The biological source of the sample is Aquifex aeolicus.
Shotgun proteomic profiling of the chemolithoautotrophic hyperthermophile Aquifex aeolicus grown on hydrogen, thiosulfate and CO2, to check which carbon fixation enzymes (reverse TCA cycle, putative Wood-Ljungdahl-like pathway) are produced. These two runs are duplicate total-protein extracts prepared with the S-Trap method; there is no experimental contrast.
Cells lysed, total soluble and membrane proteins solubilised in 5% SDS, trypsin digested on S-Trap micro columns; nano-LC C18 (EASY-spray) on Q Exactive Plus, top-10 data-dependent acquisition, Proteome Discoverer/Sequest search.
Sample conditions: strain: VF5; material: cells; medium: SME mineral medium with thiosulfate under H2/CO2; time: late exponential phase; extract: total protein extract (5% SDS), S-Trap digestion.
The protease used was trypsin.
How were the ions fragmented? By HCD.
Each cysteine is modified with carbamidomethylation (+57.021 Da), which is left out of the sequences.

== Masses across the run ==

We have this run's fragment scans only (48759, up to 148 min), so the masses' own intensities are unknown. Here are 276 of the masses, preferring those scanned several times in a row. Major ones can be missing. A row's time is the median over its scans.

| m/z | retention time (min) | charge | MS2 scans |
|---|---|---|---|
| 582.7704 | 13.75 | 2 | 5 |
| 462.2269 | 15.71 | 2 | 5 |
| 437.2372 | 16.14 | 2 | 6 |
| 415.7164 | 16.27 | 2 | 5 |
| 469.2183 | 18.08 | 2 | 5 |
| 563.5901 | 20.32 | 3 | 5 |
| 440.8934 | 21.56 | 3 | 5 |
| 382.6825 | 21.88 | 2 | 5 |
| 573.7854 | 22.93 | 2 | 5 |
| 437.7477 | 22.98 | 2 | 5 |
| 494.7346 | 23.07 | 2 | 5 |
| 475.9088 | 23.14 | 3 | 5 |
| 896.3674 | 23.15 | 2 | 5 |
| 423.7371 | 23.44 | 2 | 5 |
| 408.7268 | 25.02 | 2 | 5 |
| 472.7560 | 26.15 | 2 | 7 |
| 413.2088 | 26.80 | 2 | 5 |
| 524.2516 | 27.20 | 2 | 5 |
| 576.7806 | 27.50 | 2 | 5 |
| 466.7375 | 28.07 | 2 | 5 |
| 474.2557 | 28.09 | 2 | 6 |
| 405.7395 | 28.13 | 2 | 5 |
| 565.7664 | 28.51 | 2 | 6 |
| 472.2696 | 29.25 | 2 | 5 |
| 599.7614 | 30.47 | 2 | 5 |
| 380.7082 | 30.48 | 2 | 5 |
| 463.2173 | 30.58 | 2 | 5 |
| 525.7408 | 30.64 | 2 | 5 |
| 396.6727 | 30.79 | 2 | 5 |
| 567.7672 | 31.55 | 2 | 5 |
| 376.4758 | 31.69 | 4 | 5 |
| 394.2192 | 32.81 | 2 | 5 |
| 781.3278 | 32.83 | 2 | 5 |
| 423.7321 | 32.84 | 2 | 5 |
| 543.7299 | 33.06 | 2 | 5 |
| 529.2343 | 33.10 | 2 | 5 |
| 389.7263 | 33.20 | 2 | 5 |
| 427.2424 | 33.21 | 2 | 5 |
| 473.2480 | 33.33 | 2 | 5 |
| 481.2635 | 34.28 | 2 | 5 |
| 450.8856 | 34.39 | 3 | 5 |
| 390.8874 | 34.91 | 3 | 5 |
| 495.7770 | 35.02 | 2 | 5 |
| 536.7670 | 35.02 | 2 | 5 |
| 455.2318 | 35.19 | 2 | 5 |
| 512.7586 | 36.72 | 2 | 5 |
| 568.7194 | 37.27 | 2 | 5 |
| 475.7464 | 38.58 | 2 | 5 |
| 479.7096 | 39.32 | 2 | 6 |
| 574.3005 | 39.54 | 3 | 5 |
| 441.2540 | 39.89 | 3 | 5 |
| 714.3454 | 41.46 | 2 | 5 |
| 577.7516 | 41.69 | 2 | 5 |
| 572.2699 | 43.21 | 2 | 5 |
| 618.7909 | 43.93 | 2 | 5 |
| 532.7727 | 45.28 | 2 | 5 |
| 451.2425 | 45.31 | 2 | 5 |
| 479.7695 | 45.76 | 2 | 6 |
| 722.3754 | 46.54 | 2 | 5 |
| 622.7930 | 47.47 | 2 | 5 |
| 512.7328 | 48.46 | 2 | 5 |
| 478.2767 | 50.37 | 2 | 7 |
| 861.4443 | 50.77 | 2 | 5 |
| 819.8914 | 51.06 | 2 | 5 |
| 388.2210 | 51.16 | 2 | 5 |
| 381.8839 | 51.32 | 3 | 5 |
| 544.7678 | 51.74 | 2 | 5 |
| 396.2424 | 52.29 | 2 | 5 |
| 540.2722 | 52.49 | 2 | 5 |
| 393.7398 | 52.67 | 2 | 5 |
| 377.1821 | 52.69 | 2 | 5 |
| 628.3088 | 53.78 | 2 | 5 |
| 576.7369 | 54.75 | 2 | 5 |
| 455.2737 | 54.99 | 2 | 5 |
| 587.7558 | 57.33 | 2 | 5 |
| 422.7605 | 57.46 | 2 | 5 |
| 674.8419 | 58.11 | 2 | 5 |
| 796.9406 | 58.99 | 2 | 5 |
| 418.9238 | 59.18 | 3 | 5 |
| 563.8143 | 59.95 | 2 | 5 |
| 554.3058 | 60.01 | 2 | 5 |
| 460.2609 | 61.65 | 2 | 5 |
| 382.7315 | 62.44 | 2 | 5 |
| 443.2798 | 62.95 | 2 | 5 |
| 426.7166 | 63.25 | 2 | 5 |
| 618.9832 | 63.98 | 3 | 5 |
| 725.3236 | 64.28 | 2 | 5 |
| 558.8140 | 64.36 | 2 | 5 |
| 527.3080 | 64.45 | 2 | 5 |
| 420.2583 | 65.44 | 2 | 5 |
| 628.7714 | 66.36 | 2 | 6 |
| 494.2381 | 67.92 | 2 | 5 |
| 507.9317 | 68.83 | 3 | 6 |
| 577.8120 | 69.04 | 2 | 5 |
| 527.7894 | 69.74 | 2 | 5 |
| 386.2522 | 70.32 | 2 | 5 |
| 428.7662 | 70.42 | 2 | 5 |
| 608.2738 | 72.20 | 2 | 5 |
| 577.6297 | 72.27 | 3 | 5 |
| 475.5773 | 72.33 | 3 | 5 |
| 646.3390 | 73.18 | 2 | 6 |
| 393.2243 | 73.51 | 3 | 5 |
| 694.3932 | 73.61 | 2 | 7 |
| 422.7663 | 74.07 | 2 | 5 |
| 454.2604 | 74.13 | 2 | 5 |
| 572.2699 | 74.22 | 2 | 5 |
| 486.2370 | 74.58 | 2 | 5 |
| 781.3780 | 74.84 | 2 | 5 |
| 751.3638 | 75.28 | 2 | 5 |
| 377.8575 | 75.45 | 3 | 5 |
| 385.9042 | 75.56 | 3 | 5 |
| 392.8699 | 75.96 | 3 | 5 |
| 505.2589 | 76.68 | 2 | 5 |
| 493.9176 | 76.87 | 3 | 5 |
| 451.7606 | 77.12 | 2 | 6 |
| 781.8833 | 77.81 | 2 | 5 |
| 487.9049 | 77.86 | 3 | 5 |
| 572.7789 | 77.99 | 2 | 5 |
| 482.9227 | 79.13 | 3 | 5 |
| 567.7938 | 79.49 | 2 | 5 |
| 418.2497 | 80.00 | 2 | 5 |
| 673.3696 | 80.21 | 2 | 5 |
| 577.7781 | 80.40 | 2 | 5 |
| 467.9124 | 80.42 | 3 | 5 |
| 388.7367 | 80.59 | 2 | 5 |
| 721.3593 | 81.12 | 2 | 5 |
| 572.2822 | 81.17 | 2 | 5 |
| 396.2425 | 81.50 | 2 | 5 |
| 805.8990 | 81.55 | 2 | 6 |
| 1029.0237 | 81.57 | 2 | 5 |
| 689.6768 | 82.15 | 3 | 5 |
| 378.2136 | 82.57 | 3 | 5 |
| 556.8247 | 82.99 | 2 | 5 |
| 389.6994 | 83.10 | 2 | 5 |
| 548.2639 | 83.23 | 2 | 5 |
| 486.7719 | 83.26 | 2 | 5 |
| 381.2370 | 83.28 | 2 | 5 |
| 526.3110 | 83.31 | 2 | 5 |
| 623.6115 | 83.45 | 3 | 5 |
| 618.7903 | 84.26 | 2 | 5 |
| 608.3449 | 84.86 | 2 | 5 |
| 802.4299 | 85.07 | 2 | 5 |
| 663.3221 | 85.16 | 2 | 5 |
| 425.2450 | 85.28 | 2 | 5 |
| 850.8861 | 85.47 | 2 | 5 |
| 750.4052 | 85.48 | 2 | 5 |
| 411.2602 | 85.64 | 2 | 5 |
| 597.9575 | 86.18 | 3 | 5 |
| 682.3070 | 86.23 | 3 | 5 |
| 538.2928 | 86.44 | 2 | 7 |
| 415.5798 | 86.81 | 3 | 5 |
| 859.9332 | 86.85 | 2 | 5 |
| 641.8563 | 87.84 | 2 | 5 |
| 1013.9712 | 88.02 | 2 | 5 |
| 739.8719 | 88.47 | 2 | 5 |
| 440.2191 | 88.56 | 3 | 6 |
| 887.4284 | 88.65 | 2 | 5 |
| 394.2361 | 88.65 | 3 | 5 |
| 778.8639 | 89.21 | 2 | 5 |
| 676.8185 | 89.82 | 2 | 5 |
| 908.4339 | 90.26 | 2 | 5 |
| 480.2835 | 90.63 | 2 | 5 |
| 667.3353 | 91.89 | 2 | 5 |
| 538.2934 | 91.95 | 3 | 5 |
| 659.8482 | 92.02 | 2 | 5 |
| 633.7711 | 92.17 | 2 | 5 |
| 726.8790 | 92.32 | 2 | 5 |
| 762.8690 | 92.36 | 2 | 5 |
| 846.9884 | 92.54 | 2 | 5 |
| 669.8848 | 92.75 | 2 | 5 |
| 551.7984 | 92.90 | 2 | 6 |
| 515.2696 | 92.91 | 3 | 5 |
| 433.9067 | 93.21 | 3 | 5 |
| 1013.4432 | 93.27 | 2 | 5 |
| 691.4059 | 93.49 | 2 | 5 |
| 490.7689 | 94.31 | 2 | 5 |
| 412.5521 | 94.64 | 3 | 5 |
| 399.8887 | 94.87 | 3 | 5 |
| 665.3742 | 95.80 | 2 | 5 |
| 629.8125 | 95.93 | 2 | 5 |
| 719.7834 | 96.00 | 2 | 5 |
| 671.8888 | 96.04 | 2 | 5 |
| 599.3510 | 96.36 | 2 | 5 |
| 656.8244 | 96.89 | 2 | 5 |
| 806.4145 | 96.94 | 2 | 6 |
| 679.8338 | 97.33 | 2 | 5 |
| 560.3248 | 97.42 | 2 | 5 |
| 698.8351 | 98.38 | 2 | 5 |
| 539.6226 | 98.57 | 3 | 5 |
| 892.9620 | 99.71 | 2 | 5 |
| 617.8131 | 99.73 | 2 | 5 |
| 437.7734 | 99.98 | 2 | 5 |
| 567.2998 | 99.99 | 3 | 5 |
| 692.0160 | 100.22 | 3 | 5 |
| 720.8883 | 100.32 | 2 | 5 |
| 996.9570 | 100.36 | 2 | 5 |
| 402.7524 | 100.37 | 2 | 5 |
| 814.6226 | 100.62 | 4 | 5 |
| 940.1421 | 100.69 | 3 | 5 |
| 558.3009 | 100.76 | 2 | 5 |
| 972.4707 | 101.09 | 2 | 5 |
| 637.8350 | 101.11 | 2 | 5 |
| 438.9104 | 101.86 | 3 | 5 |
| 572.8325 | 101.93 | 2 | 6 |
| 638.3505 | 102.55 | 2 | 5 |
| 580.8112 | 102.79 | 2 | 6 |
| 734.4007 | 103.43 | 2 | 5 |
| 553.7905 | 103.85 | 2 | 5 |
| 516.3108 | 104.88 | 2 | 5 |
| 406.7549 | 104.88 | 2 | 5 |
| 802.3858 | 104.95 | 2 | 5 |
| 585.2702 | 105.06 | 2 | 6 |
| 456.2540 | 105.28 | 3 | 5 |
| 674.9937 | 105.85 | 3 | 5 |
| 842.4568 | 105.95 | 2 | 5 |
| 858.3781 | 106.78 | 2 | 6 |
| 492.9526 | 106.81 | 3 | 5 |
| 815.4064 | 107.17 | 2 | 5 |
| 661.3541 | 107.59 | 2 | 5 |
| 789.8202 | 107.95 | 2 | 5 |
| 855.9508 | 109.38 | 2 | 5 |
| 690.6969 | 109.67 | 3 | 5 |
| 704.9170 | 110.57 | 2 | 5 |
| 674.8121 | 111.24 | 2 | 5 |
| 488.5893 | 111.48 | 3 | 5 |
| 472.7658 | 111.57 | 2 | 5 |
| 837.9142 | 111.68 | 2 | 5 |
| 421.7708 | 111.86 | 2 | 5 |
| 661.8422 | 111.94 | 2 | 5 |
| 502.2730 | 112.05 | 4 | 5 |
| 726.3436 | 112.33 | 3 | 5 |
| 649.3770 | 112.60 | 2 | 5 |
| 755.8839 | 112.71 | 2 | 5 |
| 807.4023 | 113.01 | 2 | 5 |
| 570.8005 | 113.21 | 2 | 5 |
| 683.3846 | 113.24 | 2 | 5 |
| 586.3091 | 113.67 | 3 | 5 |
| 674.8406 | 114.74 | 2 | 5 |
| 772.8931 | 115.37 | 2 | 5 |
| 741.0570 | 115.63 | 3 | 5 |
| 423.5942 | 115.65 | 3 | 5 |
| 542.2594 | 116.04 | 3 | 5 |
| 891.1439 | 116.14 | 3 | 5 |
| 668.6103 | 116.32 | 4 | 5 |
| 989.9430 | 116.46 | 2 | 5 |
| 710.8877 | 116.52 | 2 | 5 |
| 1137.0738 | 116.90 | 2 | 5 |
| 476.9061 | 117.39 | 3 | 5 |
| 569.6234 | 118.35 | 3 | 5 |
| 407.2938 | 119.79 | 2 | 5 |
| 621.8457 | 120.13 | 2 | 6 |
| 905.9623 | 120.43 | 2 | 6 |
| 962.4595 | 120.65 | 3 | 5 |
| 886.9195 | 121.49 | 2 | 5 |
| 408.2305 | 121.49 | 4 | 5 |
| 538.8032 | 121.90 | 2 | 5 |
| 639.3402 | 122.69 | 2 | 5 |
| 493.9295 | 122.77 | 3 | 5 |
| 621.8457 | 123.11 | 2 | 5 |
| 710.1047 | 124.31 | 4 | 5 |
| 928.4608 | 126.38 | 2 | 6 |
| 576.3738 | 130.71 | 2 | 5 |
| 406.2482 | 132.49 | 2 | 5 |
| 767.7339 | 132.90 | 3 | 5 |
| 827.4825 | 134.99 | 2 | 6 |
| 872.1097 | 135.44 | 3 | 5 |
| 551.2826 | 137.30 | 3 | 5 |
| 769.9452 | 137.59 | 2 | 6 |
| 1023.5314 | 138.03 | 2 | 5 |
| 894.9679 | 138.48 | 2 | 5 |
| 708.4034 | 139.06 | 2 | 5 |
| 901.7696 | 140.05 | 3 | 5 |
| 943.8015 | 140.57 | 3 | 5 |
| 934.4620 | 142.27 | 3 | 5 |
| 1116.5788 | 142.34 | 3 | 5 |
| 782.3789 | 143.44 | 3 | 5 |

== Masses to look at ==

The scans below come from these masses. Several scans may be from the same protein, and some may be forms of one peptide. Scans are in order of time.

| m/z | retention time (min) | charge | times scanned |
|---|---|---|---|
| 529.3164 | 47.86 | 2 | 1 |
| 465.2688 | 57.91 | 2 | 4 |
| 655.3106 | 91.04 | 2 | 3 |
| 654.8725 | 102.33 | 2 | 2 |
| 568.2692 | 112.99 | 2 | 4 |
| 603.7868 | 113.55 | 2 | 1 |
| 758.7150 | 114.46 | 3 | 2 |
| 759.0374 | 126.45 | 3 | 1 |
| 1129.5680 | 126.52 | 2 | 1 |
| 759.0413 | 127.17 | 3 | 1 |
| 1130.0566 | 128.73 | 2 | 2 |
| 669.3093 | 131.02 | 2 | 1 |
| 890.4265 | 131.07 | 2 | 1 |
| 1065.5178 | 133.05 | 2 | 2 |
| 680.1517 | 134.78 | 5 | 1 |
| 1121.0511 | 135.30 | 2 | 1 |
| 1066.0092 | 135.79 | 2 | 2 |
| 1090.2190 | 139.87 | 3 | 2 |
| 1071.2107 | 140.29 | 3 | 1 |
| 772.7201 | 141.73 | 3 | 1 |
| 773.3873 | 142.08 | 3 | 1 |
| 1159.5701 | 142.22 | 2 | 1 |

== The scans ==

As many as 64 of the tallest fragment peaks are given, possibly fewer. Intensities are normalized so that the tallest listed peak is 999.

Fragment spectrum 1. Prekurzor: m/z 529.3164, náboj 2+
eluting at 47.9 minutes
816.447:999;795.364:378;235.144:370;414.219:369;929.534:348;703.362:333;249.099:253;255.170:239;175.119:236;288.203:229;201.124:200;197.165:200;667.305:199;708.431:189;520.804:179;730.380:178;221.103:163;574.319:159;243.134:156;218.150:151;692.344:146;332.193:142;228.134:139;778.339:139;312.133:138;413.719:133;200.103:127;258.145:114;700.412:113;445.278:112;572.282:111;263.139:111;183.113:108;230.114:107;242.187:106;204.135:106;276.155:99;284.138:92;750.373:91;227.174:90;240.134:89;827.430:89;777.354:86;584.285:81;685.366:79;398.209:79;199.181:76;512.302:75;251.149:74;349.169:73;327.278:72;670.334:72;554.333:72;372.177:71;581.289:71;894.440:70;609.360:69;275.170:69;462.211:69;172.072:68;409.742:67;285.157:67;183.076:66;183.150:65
Peptide matches:
* KILEELNAK	99%
Assigned peaks: y2-NH3 (201.124), y2 (218.150), b2 (242.187), a3 (327.278), y3 (332.193), int LEE (372.177), y4 (445.278), precursor-NH3^2 (520.804), y5 (574.319), y6 (703.362), b6-H2O (708.431), y7 (816.447), y8 (929.534)

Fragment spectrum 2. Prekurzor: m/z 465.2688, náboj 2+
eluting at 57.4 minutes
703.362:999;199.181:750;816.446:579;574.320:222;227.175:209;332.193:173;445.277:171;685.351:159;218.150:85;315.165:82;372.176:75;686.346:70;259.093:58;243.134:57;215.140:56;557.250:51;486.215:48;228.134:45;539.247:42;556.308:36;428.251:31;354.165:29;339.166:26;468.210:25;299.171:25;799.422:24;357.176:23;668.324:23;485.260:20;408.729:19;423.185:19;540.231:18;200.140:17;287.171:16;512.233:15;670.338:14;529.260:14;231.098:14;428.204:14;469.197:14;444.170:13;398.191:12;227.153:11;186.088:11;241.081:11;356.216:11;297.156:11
Compared with scan 1, this peptide measures about 128.10 Da lighter. Shared peaks include that scan's y2, y3, y4, y5, y6 and y7.
Peptide matches:
* ILEELNAK	99%
Assigned peaks: int NA (186.088), a2 (199.181), y2-H2O (200.140), int LE-CO (215.140), y2 (218.150), b2 (227.175), int LN (228.134), int EE-CO (231.098), int EE-H2O (241.081), int LE (243.134), int EE (259.093), int LNA (299.171), y3-NH3 (315.165), y3 (332.193), int ELN-H2O (339.166), int LEE-H2O (354.165), b3 (356.216), int ELN (357.176), int LEE (372.176), y7^2 (408.729), y4-NH3 (428.251), y4 (445.277), b4 (485.260), y5-H2O (556.308), y5 (574.320), y6-H2O (685.351), y6 (703.362), y7-NH3 (799.422), y7 (816.446)

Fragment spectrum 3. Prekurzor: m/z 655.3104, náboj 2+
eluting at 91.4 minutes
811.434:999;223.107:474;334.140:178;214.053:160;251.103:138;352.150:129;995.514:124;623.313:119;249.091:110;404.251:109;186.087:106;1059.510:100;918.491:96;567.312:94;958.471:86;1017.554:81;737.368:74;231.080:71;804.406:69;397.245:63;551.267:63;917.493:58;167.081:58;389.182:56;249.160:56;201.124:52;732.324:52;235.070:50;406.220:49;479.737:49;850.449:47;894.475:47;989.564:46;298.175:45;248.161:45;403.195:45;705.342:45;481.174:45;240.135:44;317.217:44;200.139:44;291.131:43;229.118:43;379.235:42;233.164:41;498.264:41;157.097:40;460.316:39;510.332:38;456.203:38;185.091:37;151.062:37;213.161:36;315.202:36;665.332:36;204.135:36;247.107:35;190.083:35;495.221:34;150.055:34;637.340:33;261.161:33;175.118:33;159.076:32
Peptide matches:
* SYTM[+15.9949]PFYSGIK	50%
* SYTM[+15.9949]PFYSGLK	50%
Mass alone cannot separate the I and L versions.
Assigned peaks (first sequence): a2 (223.107), int TM[+15.9949]-H2O (231.080), int TM[+15.9949] (249.091), b2 (251.103), y3 (317.217), b3-H2O (334.140), b3 (352.150), y4 (404.251), y7^2 (406.220), y8^2 (479.737), b4-H2O (481.174), int PFYS (495.221), y5 (567.312), precursor-CH4SO^2 (623.313), int PFYSGI (665.332), y7 (811.434), y8-CH4SO (894.475), y8 (958.471), y9-CH4SO (995.514), y9 (1059.510)

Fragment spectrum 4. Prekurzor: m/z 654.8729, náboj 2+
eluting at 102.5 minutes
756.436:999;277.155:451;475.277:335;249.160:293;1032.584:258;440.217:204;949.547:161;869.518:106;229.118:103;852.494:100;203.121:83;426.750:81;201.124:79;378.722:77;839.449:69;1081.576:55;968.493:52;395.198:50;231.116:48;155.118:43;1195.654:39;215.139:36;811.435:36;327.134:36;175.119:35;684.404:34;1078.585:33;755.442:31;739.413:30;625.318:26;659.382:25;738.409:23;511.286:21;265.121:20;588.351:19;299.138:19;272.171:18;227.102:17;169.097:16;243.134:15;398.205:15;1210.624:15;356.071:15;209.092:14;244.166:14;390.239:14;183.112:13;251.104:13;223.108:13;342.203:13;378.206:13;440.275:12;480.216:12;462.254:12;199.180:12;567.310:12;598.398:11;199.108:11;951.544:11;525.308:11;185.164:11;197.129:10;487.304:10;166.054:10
Peptide matches:
* IYYIPATQIAR	90%
Assigned peaks: int PA (169.097), y1 (175.119), a2 (249.160), b2 (277.155), int YY-CO (299.138), int YY (327.134), y7^2 (378.722), int PATQ (398.205), y8-NH3^2 (426.750), b3 (440.217), y4 (487.304), int PATQI (511.286), y5 (588.351), y6 (659.382), y7-NH3 (739.413), y7 (756.436), y8-NH3 (852.494), y8 (869.518), y9 (1032.584), y10 (1195.654)

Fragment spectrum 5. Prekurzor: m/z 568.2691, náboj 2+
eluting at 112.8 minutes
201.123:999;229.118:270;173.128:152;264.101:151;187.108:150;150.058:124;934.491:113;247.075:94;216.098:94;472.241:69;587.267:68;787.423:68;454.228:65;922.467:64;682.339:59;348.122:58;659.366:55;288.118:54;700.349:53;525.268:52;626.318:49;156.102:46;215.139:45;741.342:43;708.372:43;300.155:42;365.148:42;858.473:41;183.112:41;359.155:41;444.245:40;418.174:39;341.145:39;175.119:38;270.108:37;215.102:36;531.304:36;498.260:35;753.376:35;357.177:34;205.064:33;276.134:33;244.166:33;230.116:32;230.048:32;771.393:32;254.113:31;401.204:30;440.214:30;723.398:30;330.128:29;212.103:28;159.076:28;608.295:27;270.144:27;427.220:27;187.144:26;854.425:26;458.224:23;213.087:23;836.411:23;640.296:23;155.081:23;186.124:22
Peptide matches:
* DIAGTELATNM	99%
Assigned peaks: y1 (150.058), int GT (159.076), a2 (201.123), int TN (216.098), b2 (229.118), y2-NH3 (247.075), y2 (264.101), int GTE-H2O (270.108), int GTE (288.118), b3 (300.155), y3-NH3 (348.122), b4 (357.177), int AGTE (359.155), y3 (365.148), int GTEL (401.204), y4-H2O (418.174), b5-H2O (440.214), b5 (458.224), b6 (587.267), b7-H2O (682.339), b7 (700.349), b8-H2O (753.376), b8 (771.393), b9-H2O (854.425)

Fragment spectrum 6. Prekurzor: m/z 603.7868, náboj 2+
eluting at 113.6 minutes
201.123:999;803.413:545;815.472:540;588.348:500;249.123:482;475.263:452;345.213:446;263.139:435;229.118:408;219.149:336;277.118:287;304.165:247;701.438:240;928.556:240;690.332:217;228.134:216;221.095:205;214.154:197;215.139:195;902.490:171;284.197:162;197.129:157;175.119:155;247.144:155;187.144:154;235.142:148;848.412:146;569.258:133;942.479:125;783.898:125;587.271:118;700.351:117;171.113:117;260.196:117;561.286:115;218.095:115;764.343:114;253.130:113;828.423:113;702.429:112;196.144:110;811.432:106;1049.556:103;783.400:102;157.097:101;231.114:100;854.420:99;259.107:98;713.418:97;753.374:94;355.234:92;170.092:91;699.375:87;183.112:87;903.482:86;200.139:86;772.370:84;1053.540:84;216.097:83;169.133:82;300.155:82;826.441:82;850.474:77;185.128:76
Against scan 5, the neutral mass is about 71.04 Da heavier. The peaks in common include scan 5's b2, b3, b6 and b7. Moved by the same mass: that scan's y1 to 221.095 (y2 here).
Peptide matches:
* DIAGTELATNMA	80%
* other	20%
Assigned peaks: a2 (201.123), y2 (221.095), b2 (229.118), b3 (300.155), b6-H2O (569.258), b6 (587.271), b7 (700.351), b8-H2O (753.374), b9-H2O (854.420)

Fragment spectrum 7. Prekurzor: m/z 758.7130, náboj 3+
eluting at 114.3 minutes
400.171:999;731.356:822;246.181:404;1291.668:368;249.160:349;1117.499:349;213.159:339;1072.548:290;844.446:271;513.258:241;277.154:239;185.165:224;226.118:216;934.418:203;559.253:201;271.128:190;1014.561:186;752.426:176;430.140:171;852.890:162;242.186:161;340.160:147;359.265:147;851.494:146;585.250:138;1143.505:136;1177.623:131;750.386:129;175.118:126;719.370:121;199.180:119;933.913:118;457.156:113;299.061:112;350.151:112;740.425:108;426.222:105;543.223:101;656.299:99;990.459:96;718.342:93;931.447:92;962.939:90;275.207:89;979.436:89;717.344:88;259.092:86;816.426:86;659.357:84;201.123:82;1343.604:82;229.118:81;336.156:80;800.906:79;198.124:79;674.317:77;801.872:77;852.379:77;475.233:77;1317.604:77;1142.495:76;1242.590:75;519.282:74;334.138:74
Peptide matches:
* ENGM[+15.9949]IIINSDVDIIPDEDKK	90%
Assigned peaks: y2 (275.207), b4-H2O (430.140), y4 (519.282), b5-H2O (543.223), b6-H2O (656.299), b6 (674.317), y6 (731.356), y14^2 (800.906), y7 (844.446), y9 (1072.548), b12 (1317.604)

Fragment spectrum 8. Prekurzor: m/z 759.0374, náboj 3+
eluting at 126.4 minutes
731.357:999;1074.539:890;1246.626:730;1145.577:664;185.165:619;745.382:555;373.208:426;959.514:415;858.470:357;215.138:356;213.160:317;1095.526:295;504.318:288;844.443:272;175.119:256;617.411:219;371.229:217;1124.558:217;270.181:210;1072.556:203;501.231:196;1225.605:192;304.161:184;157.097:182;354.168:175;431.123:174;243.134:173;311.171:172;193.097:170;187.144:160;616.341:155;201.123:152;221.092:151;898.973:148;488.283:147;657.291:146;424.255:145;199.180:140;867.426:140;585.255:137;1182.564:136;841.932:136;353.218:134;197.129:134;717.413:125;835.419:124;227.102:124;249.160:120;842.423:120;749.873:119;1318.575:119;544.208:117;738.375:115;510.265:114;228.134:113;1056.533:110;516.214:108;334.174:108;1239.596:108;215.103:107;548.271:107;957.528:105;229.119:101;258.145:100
Relative to scan 7, the neutral mass is about 0.97 Da heavier. Shared peaks include scan 7's y6, y7 and y9. Shifted by that mass: that scan's b12 to 1318.575.
Peptide matches:
* EN[+0.9840]GM[+15.9949]IIINSDVDIIPDEDKK	60%
* other	40%
Assigned peaks: y3-NH3 (373.208), b4-H2O (431.123), b5-H2O (544.208), b6-H2O (657.291), y6 (731.357), y7 (844.443), y8 (957.528), y9 (1072.556), b12 (1318.575)

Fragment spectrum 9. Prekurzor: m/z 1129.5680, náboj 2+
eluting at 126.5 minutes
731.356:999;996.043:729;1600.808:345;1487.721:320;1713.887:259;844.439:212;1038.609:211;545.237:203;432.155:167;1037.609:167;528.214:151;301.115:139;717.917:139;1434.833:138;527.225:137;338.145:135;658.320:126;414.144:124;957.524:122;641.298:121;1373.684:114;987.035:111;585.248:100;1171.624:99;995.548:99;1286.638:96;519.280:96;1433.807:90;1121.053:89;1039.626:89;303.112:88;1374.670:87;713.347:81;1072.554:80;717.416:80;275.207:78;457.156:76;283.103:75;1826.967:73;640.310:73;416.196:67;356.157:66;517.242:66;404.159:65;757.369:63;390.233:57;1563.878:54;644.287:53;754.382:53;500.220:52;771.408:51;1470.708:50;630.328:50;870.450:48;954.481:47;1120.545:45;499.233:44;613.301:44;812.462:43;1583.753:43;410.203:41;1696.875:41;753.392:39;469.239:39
Against scan 7, this peptide measures about 16.00 Da lighter. The peaks in common include scan 7's y2, y4, y6, y7 and y9. Moved by the same mass: scan 7's b6 to 658.320.
Peptide matches:
* ENGMIIINSDVDIIPDEDKK	99%
Assigned peaks: y2 (275.207), b3-H2O (283.103), b3 (301.115), int NGM (303.112), y3 (390.233), a4 (404.159), b4-H2O (414.144), int NGMI (416.196), b4 (432.155), int PDED (457.156), a5 (517.242), y4 (519.280), b5-H2O (527.225), b5-NH3 (528.214), b5 (545.237), int PDEDK (585.248), a6 (630.328), b6-H2O (640.310), b6-NH3 (641.298), b6 (658.320), y6-H2O (713.347), y6 (731.356), b7-H2O (753.392), b7-NH3 (754.382), b7 (771.408), y7 (844.439), b9-H2O (954.481), y8 (957.524), y9 (1072.554), precursor-H2O^2 (1120.545), precursor-NH3^2 (1121.053), y10 (1171.624), y11 (1286.638), y12 (1373.684), y13-NH3 (1470.708), y13 (1487.721), y14 (1600.808), y15-NH3 (1696.875), y15 (1713.887), y16 (1826.967)

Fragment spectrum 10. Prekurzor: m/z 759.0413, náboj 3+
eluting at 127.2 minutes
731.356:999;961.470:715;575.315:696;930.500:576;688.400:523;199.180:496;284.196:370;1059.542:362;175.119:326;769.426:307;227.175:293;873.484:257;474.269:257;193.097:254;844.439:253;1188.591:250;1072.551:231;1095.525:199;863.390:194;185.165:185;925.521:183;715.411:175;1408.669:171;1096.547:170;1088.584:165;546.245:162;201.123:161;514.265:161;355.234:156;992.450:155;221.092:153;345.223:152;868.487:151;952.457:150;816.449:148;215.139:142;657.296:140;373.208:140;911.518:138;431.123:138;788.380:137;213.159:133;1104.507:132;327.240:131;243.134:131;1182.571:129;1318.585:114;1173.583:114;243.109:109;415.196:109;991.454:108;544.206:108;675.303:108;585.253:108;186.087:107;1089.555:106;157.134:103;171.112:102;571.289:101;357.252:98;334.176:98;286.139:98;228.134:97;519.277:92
Against scan 7, this peptide measures about 0.98 Da heavier. Shared peaks include scan 7's y4, y6, y7 and y9. Shifted by that mass: that scan's b6 to 675.303, b12 to 1318.585.
Peptide matches:
* EN[+0.9840]GM[+15.9949]IIINSDVDIIPDEDKK	90%
Assigned peaks: y3-NH3 (373.208), b4-H2O (431.123), y4 (519.277), b5-H2O (544.206), b6-H2O (657.296), b6 (675.303), y6 (731.356), b7 (788.380), y7 (844.439), y9 (1072.551), b12 (1318.585)

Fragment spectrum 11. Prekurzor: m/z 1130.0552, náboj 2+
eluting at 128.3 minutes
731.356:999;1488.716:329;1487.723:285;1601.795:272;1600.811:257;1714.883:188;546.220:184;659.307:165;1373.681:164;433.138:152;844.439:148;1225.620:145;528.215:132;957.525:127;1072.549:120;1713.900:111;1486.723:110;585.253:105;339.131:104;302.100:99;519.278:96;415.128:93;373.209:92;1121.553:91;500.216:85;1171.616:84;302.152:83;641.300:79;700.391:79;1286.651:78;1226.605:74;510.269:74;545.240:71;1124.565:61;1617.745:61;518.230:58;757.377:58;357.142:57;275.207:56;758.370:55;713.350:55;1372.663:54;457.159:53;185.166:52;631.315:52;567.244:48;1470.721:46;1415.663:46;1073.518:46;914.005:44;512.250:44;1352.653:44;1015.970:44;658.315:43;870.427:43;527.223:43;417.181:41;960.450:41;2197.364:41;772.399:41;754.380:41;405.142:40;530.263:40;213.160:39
Compared with scan 9, the neutral mass is about 0.97 Da heavier. The peaks in common include that scan's y8, y9, y10, y11, y12, y13, y14 and y15. Shifted by that mass: that scan's b4 to 433.138, b5 to 546.220, b6 to 659.307, b7 to 772.399.
Peptide matches:
* EN[+0.9840]GMIIINSDVDIIPDEDKK	95%
Assigned peaks: y2 (275.207), b3 (302.100), int GMI (302.152), y3-NH3 (373.209), a4 (405.142), b4-H2O (415.128), int N[+0.9840]GMI (417.181), b4 (433.138), int PDED (457.159), a5 (518.230), y4 (519.278), b5-H2O (528.215), b5 (546.220), int PDEDK (585.253), a6 (631.315), b6-H2O (641.300), b6 (659.307), y6-H2O (713.350), y6 (731.356), b7-H2O (754.380), b7 (772.399), y7 (844.439), y16^2 (914.005), y8 (957.525), y9 (1072.549), precursor-NH3^2 (1121.553), y10 (1171.616), y11 (1286.651), y12 (1373.681), b13 (1415.663), y13-NH3 (1470.721), y13 (1487.723), y13 iso1 (1488.716), y14 (1600.811), y15 (1713.900)

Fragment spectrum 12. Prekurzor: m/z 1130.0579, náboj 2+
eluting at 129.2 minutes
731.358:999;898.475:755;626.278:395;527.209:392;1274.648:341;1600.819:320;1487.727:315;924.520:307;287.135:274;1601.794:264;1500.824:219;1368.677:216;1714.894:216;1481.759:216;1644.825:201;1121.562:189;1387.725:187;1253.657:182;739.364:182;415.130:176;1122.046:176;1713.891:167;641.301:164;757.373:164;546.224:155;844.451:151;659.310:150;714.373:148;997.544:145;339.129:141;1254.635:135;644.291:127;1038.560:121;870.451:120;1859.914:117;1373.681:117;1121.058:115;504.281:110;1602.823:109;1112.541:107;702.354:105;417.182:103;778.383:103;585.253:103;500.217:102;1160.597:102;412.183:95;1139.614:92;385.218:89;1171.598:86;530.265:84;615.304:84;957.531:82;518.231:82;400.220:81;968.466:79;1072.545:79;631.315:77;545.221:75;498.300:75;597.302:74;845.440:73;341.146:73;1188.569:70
Same precursor as scan 11. Recurring here: scan 11's y6, y7, y8, y9, y12, y13, y14 and y15.
Peptide matches:
* EN[+0.9840]GMIIINSDVDIIPDEDKK	85%
* other	15%
Assigned peaks: b4-H2O (415.130), int N[+0.9840]GMI (417.182), a5 (518.231), b5 (546.224), int PDEDK (585.253), a6 (631.315), b6-H2O (641.301), b6 (659.310), y6 (731.358), y7 (844.451), y8 (957.531), y9 (1072.545), precursor-H2O^2 (1121.058), precursor-NH3^2 (1121.562), y12 (1373.681), y13 (1487.727), y14 (1600.819), y15 (1713.891), y15 iso1 (1714.894)
Probable co-eluting peptide: TGQLSQYLDNTNPLSELTHK (2+), giving b3 (287.135), y3 (385.218), b4 (400.220), y8 (924.520), y9 (1038.560), y10 (1139.614), y11 (1253.657), y12 (1368.677), y13 (1481.759), y14 (1644.825), y16 (1859.914)

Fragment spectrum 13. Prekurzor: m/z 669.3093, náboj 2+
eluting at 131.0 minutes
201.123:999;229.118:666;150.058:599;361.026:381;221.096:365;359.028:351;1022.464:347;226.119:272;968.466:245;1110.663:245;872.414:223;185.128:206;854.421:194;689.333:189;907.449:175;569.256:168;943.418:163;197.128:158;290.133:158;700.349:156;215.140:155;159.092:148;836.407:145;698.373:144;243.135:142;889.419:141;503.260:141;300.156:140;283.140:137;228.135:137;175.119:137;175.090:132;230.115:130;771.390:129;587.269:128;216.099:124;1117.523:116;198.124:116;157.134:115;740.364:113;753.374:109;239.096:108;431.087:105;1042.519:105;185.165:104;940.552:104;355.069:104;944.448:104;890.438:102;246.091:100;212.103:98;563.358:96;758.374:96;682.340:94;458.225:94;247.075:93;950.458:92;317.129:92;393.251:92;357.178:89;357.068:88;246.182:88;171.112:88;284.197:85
Compared with scan 5, the neutral mass is about 202.08 Da heavier. Recurring here: that scan's b2, b3, b4, b5, b6, b7, b8 and y1.
Peptide matches:
* DIAGTELATNMAM	99%
Assigned peaks: y1 (150.058), a2 (201.123), int AGT-H2O (212.103), y2 (221.096), b2 (229.118), int AGT (230.115), b3 (300.156), int NMA (317.129), b4 (357.178), b5 (458.225), b6-H2O (569.256), b6 (587.269), b7-H2O (682.340), b7 (700.349), b8-H2O (753.374), b8 (771.390), b9-H2O (854.421), b10-H2O (968.466), b11 (1117.523)

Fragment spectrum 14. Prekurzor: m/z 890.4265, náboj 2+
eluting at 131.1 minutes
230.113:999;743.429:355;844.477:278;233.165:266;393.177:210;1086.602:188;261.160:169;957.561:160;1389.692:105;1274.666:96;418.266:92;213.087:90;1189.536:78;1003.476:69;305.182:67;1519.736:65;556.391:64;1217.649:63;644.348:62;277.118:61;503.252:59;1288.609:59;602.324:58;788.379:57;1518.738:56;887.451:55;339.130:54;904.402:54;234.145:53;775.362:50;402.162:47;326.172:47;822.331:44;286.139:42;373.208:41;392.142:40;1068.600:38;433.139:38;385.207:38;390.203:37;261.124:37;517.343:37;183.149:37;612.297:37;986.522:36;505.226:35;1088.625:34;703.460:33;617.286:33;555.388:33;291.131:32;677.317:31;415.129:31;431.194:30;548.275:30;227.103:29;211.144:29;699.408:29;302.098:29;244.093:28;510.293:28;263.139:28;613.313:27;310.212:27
Peptide matches:
* ASDQPIYEVGEVVYPN	99%
Assigned peaks: y2-NH3 (213.087), y2 (230.113), int EVG (286.139), int VGEV (385.207), y3 (393.177), b4 (402.162), int PIYE (503.252), b6 (612.297), b7 (775.362), b8 (904.402), b9 (1003.476), b11 (1189.536), b12 (1288.609)

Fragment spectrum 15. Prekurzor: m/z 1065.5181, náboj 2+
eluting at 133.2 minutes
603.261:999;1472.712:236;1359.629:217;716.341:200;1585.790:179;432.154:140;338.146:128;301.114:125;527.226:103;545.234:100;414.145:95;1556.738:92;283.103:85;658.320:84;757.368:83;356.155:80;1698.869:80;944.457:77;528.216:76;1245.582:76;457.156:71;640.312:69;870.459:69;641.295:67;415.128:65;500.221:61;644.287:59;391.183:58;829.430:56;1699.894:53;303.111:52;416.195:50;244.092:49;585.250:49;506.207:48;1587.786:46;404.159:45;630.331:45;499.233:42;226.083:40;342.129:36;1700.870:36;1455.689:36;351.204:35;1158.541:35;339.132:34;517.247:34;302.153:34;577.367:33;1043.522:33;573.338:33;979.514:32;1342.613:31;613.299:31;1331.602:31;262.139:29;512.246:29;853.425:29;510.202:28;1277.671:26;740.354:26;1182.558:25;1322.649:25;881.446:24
Against scan 9, the neutral mass is about 128.10 Da lighter. The peaks in common include that scan's b3, b4, b5 and b6. Shifted by that mass: scan 9's y3 to 262.139 (y2 here), y4 to 391.183 (y3 here), y6 to 603.261 (y5 here), y7 to 716.341 (y6 here), y8 to 829.430 (y7 here).
Peptide matches:
* ENGMIIINSDVDIIPDEDK	99%
Assigned peaks: b2-H2O (226.083), b2 (244.092), y2 (262.139), b3-H2O (283.103), b3 (301.114), int GMI (302.153), int NGM (303.111), int PDE (342.129), y3 (391.183), a4 (404.159), b4-H2O (414.145), b4-NH3 (415.128), int NGMI (416.195), b4 (432.154), int PDED (457.156), y4 (506.207), b5-H2O (527.226), b5-NH3 (528.216), b5 (545.234), y5-H2O (585.250), y5 (603.261), b6-H2O (640.312), b6-NH3 (641.295), b6 (658.320), y6 (716.341), y7 (829.430), y8 (944.457), y9 (1043.522), y10 (1158.541), y11 (1245.582), y12-NH3 (1342.613), y12 (1359.629), y13-NH3 (1455.689), y13 (1472.712), y14 (1585.790), y15 (1698.869)

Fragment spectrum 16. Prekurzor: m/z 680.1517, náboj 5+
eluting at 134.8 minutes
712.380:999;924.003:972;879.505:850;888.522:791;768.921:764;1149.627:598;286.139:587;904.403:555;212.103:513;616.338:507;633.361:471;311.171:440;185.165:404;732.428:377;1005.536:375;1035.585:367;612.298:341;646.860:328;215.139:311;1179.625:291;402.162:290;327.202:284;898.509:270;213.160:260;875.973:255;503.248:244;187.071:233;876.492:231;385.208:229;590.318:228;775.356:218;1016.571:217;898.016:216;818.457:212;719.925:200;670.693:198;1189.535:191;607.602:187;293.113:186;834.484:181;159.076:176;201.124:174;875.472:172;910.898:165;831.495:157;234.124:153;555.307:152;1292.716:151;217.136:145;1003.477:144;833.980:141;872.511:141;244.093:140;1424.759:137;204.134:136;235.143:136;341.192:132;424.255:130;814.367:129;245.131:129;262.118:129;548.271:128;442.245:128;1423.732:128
Relative to scan 14, this peptide measures about 1616.88 Da heavier. Shared peaks include scan 14's b4, b6, b7, b8, b9 and b11.
Peptide matches:
* ASDQPIYEVGEVVYPNVIMIYHPQVITHGK	99%
Assigned peaks: b2 (159.076), int VI-CO (185.165), int GE (187.071), y2 (204.134), int PN (212.103), int VI (213.160), int IT (215.139), int IM-CO (217.136), int DQ (244.093), int IM (245.131), int EVG (286.139), int YE (293.113), int PNV (311.171), int NVI (327.202), y3 (341.192), int VGEV (385.208), b4 (402.162), int PNVI (424.255), y4 (442.245), int PIYE (503.248), y10^2 (590.318), b6 (612.298), y16^3 (616.338), y11^2 (646.860), y17^3 (670.693), y12^2 (712.380), y13^2 (768.921), b7 (775.356), y14^2 (818.457), y15^2 (875.472), y15^2 iso1 (875.973), y8 (879.505), b8 (904.403), y16^2 (924.003), b9 (1003.477), y17^2 (1005.536), y9 (1016.571), y10 (1179.625), b11 (1189.535), y11 (1292.716)

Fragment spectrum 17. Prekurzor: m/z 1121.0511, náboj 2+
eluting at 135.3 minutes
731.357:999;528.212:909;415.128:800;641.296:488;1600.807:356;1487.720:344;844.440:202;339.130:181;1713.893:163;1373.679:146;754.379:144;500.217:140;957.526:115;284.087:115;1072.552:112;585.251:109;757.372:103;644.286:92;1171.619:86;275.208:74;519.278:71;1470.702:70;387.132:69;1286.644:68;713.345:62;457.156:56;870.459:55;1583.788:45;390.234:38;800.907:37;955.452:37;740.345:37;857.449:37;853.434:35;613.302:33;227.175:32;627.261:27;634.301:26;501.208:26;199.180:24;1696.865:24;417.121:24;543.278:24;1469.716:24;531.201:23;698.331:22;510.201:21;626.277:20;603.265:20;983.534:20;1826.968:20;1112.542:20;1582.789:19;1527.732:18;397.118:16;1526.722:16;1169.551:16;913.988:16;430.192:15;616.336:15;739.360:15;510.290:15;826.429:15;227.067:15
Against scan 9, the neutral mass is about 17.03 Da lighter. The peaks in common include that scan's y9, y10, y11, y12, y13, y14, y15 and y16. Moved by the same mass: scan 9's b3 to 284.087, b4 to 415.128, b5 to 528.212, b6 to 641.296, b7 to 754.379.
Peptide matches:
* EN[-17.0265]GMIIINSDVDIIPDEDKK	70%
* other	30%
Assigned peaks: int II-CO (199.180), b2 (227.067), int II (227.175), y2 (275.208), b3 (284.087), a4 (387.132), y3 (390.234), b4-H2O (397.118), b4 (415.128), int INSD (430.192), int PDED (457.156), a5 (500.217), b5-H2O (510.201), y4 (519.278), b5 (528.212), int PDEDK (585.251), a6 (613.302), y5 (634.301), b6 (641.296), y6-H2O (713.345), y6 (731.357), b7 (754.379), y14^2 (800.907), y7-H2O (826.429), y7 (844.440), y15^2 (857.449), y16^2 (913.988), b9 (955.452), y8 (957.526), y9 (1072.552), precursor-NH3^2 (1112.542), b11 (1169.551), y10 (1171.619), y11 (1286.644), y12 (1373.679), y13-H2O (1469.716), y13-NH3 (1470.702), y13 (1487.720), y14-H2O (1582.789), y14-NH3 (1583.788), y14 (1600.807), y15-NH3 (1696.865), y15 (1713.893), y16 (1826.968)

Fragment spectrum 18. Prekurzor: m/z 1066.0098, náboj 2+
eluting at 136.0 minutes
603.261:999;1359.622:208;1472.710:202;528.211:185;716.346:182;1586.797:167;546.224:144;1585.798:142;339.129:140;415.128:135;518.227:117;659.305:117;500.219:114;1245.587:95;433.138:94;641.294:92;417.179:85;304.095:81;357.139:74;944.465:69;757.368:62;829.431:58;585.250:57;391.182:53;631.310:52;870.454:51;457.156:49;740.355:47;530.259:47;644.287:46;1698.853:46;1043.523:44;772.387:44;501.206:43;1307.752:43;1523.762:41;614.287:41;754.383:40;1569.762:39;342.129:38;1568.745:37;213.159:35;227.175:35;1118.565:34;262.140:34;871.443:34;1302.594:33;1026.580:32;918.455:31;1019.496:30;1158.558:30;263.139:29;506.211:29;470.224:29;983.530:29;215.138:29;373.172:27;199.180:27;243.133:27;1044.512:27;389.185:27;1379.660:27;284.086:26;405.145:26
Against scan 15, the neutral mass is about 0.98 Da heavier. Recurring here: scan 15's y8, y9, y10, y11, y12, y13, y14 and y15. Moved by the same mass: scan 15's b4 to 433.138, b5 to 546.224, b6 to 659.305.
Peptide matches:
* EN[+0.9840]GMIIINSDVDIIPDEDK	95%
Assigned peaks: int II-CO (199.180), int II (227.175), y2 (262.140), b3-H2O (284.086), int N[+0.9840]GM (304.095), int PDE (342.129), y3-H2O (373.172), y3 (391.182), a4 (405.145), b4-H2O (415.128), int N[+0.9840]GMI (417.179), b4 (433.138), int PDED (457.156), y4 (506.211), a5 (518.227), b5-H2O (528.211), b5 (546.224), y5-H2O (585.250), y5 (603.261), y11-H2O^2 (614.287), a6 (631.310), b6-H2O (641.294), b6 (659.305), y6 (716.346), b7-H2O (754.383), b7 (772.387), y7 (829.431), y8 (944.465), y9 (1043.523), y10 (1158.558), y11 (1245.587), b12 (1302.594), y12 (1359.622), y13 (1472.710), y14-NH3 (1568.745), y14-NH3 iso1 (1569.762), y14 (1585.798), y14 iso1 (1586.797), y15 (1698.853)

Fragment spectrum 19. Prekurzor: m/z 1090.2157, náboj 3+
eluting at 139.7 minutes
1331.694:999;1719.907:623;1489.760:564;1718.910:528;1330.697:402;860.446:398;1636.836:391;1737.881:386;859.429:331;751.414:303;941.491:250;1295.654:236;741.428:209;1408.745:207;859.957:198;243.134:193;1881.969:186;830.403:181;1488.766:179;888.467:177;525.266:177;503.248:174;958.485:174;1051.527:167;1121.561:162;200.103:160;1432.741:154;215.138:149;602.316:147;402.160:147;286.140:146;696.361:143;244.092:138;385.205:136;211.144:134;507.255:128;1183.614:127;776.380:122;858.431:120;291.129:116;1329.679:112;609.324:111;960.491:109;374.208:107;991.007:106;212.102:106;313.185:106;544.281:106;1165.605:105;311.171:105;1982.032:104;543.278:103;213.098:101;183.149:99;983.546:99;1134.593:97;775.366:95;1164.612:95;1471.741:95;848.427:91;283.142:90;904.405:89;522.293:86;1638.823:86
Compared with scan 16, this peptide measures about 128.10 Da lighter. Shared peaks include scan 16's b4, b7 and b8. Moved by the same mass: that scan's y3 to 213.098 (y2 here), y8 to 751.414 (y7 here), y9 to 888.467 (y8 here), y10 to 1051.527 (y9 here), y11 to 1164.612 (y10 here).
Peptide matches:
* ASDQPIYEVGEVVYPNVIMIYHPQVITHG	90%
Assigned peaks: y2 (213.098), int EVG (286.140), int PNV (311.171), int PIY (374.208), int VGEV (385.205), b4 (402.160), int PIYE (503.248), int PIYEV (602.316), y12-NH3^2 (696.361), y7 (751.414), b7 (775.366), y15^2 (859.957), y8 (888.467), b8 (904.405), y16^2 (941.491), y17^2 (991.007), y9 (1051.527), y10 (1164.612), y11 (1295.654), y12 (1408.745), y26-NH3^2 (1489.760), y15 (1718.910), y15 iso1 (1719.907), y16 (1881.969)

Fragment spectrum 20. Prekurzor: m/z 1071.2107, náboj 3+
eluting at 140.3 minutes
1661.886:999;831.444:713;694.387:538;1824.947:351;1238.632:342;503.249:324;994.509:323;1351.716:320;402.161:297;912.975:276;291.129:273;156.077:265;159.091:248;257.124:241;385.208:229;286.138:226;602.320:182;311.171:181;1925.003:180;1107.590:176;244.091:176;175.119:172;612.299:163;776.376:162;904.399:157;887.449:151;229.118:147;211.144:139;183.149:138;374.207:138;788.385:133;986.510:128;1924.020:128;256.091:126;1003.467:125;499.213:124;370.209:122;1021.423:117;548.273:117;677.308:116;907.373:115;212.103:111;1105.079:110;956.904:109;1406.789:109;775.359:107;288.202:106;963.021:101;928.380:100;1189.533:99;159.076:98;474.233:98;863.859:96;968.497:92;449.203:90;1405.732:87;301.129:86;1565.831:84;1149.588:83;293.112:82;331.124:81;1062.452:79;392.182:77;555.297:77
Against scan 19, this peptide measures about 57.01 Da lighter. The peaks in common include that scan's b4, b7 and b8. Shifted by that mass: scan 19's y2 to 156.077 (y1 here), y7 to 694.387 (y6 here), y8 to 831.444 (y7 here), y9 to 994.509 (y8 here), y10 to 1107.590 (y9 here).
Peptide matches:
* ASDQPIYEVGEVVYPNVIMIYHPQVITH	99%
Assigned peaks: y1 (156.077), b2 (159.076), int PI-CO (183.149), int PI (211.144), int PN (212.103), int EV (229.118), int DQ (244.091), b3-H2O (256.091), y2 (257.124), int EVG (286.138), int YE (293.112), int YH (301.129), int PNV (311.171), int SDQ (331.124), y3 (370.209), int PIY (374.207), int VGEV (385.208), int YEV (392.182), b4 (402.161), int YEVG (449.203), int VYPN (474.233), b5 (499.213), int PIYE (503.249), int PNVIM (555.297), int PIYEV (602.320), b6 (612.299), y6 (694.387), b7 (775.359), y7 (831.444), b8 (904.399), y15^2 (912.975), y8 (994.509), b9 (1003.467), y19^2 (1105.079), y9 (1107.590), b11 (1189.533), y10 (1238.632), y11 (1351.716), y24^2 (1405.732), y14 (1661.886), y15 (1824.947), y16 (1924.020)

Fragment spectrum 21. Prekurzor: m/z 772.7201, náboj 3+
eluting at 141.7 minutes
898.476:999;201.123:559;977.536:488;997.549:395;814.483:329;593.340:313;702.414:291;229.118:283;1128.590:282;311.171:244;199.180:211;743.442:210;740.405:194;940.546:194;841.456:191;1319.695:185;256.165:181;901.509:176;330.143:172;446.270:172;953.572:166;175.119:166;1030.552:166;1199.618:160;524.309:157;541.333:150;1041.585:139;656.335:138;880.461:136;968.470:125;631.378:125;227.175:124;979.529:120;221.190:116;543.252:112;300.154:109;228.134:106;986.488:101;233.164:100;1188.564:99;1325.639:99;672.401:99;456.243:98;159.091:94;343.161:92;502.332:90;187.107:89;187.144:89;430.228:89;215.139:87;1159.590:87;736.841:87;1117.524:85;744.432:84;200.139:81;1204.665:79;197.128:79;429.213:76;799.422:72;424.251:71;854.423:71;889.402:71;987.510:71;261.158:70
Against scan 13, this peptide measures about 978.53 Da heavier. Shared peaks include that scan's b2, b3 and b11. Moved by the same mass: that scan's y1 to 1128.590 (y10 here), y2 to 1199.618 (y11 here).
Peptide matches:
* DIAGTELATNMAMVGTFFGITR	99%
Assigned peaks: y1 (175.119), int IT-CO (187.144), int IT-H2O (197.128), a2 (201.123), int IT (215.139), b2 (229.118), b3 (300.154), y4 (446.270), y5 (593.340), y6 (740.405), y7 (841.456), b9-H2O (854.423), y8-H2O (880.461), y8 (898.476), b10-H2O (968.470), y9-H2O (979.529), b10 (986.488), y9 (997.549), b11 (1117.524), y10 (1128.590), b12 (1188.564), y11 (1199.618)
Probable co-eluting peptide: LIDNLYAAIDAVVR (2+), giving b2 (227.175), b4 (456.243), y6 (672.401), y7 (743.442), y8 (814.483), y9 (977.536), y11 (1204.665), y12 (1319.695)

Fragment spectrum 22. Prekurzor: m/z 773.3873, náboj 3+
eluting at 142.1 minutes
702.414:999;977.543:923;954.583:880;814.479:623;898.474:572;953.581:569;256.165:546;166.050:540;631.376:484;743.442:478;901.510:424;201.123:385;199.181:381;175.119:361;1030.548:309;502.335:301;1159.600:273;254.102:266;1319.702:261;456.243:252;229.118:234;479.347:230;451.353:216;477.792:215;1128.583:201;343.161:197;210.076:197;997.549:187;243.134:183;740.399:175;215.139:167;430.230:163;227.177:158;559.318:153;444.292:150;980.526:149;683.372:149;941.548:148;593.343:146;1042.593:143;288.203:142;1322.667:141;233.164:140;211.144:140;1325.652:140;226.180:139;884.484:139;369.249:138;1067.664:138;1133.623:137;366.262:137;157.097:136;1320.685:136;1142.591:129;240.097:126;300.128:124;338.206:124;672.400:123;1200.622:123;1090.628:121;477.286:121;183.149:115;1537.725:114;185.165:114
Peptide matches:
* DIAGTELATNMAMVGTFFGITR isolated at M+2	90%
Assigned peaks: y1 (175.119), a2 (201.123), b2 (229.118), y5 (593.343), y6 (740.399), y8 (898.474), y9-NH3 (980.526), y9 (997.549), y10 (1128.583)

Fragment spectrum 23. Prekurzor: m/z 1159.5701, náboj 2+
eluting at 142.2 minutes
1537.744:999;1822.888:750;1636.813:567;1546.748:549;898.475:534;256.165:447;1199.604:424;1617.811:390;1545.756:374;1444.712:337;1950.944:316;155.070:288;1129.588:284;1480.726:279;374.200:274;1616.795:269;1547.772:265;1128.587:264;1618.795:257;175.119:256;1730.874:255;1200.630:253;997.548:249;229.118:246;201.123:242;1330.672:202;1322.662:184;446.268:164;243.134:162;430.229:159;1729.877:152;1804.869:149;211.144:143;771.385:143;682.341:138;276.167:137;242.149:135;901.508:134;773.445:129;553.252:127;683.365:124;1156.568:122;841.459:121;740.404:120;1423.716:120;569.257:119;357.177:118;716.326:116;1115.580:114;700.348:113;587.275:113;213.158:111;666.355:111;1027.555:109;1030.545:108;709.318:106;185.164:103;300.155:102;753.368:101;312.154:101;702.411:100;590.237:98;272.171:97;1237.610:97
Peptide matches:
* DIAGTELATNMAMVGTFFGITR isolated at M+2	99%
Assigned peaks: y1 (175.119), a2 (201.123), b2 (229.118), int IAG (242.149), y2 (276.167), b3 (300.155), b4 (357.177), y4 (446.268), b6-H2O (569.257), b6 (587.275), b7-H2O (682.341), b7 (700.348), y6 (740.404), b8-H2O (753.368), b8 (771.385), y7 (841.459), y8 (898.475), y9 (997.548), y10 (1128.587), y10 iso1 (1129.588), y12 (1330.672), y13 (1444.712), y14 (1545.756), y14 iso1 (1546.748), y15 (1616.795), y15 iso1 (1617.811), y16 (1729.877), y16 iso1 (1730.874)

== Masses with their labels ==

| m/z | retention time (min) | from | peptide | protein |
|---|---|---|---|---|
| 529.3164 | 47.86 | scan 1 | KILEELNAK | forG2 |
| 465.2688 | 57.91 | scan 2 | ILEELNAK | forG2 |
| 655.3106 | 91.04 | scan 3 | SYTM[+15.9949]PFYSGIK (I or L uncertain) | forG2 |
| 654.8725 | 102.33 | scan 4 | IYYIPATQIAR | forG2 |
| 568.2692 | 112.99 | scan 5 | DIAGTELATNM | forG2 |
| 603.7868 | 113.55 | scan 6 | DIAGTELATNMA (uncertain) | forG2, if the peptide is right |
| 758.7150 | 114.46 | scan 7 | ENGM[+15.9949]IIINSDVDIIPDEDKK | forG2 |
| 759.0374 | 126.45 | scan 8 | EN[+0.9840]GM[+15.9949]IIINSDVDIIPDEDKK (uncertain) | forG2, if the peptide is right |
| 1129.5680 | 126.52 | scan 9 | ENGMIIINSDVDIIPDEDKK | forG2 |
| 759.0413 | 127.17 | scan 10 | EN[+0.9840]GM[+15.9949]IIINSDVDIIPDEDKK | forG2 |
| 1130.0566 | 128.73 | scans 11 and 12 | EN[+0.9840]GMIIINSDVDIIPDEDKK | forG2 |
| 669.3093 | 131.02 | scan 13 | DIAGTELATNMAM | forG2 |
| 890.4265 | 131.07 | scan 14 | ASDQPIYEVGEVVYPN | forG2 |
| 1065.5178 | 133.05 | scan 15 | ENGMIIINSDVDIIPDEDK | forG2 |
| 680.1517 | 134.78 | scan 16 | ASDQPIYEVGEVVYPNVIMIYHPQVITHGK | forG2 |
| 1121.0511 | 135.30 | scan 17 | EN[-17.0265]GMIIINSDVDIIPDEDKK (uncertain) | forG2, if the peptide is right |
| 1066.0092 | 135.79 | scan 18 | EN[+0.9840]GMIIINSDVDIIPDEDK | forG2 |
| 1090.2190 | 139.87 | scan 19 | ASDQPIYEVGEVVYPNVIMIYHPQVITHG | forG2 |
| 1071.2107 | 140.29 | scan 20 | ASDQPIYEVGEVVYPNVIMIYHPQVITH | forG2 |
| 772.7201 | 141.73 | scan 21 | DIAGTELATNMAMVGTFFGITR | forG2 |
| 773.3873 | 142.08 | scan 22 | DIAGTELATNMAMVGTFFGITR isolated at M+2 | forG2 |
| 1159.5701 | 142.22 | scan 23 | DIAGTELATNMAMVGTFFGITR isolated at M+2 | forG2 |

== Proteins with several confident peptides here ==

- Scans 1, 2, 3, 4, 5, 7, 9, 10, 11, 12, 13, 14, 15, 16, 18, 19, 20, 21, 22 and 23: 13 peptides of Ferredoxin oxidoreductase gamma subunit (forG2, O67231). These scans cover residues 55-156 of its 230 residues. Scans 6, 8 and 17 may belong here too.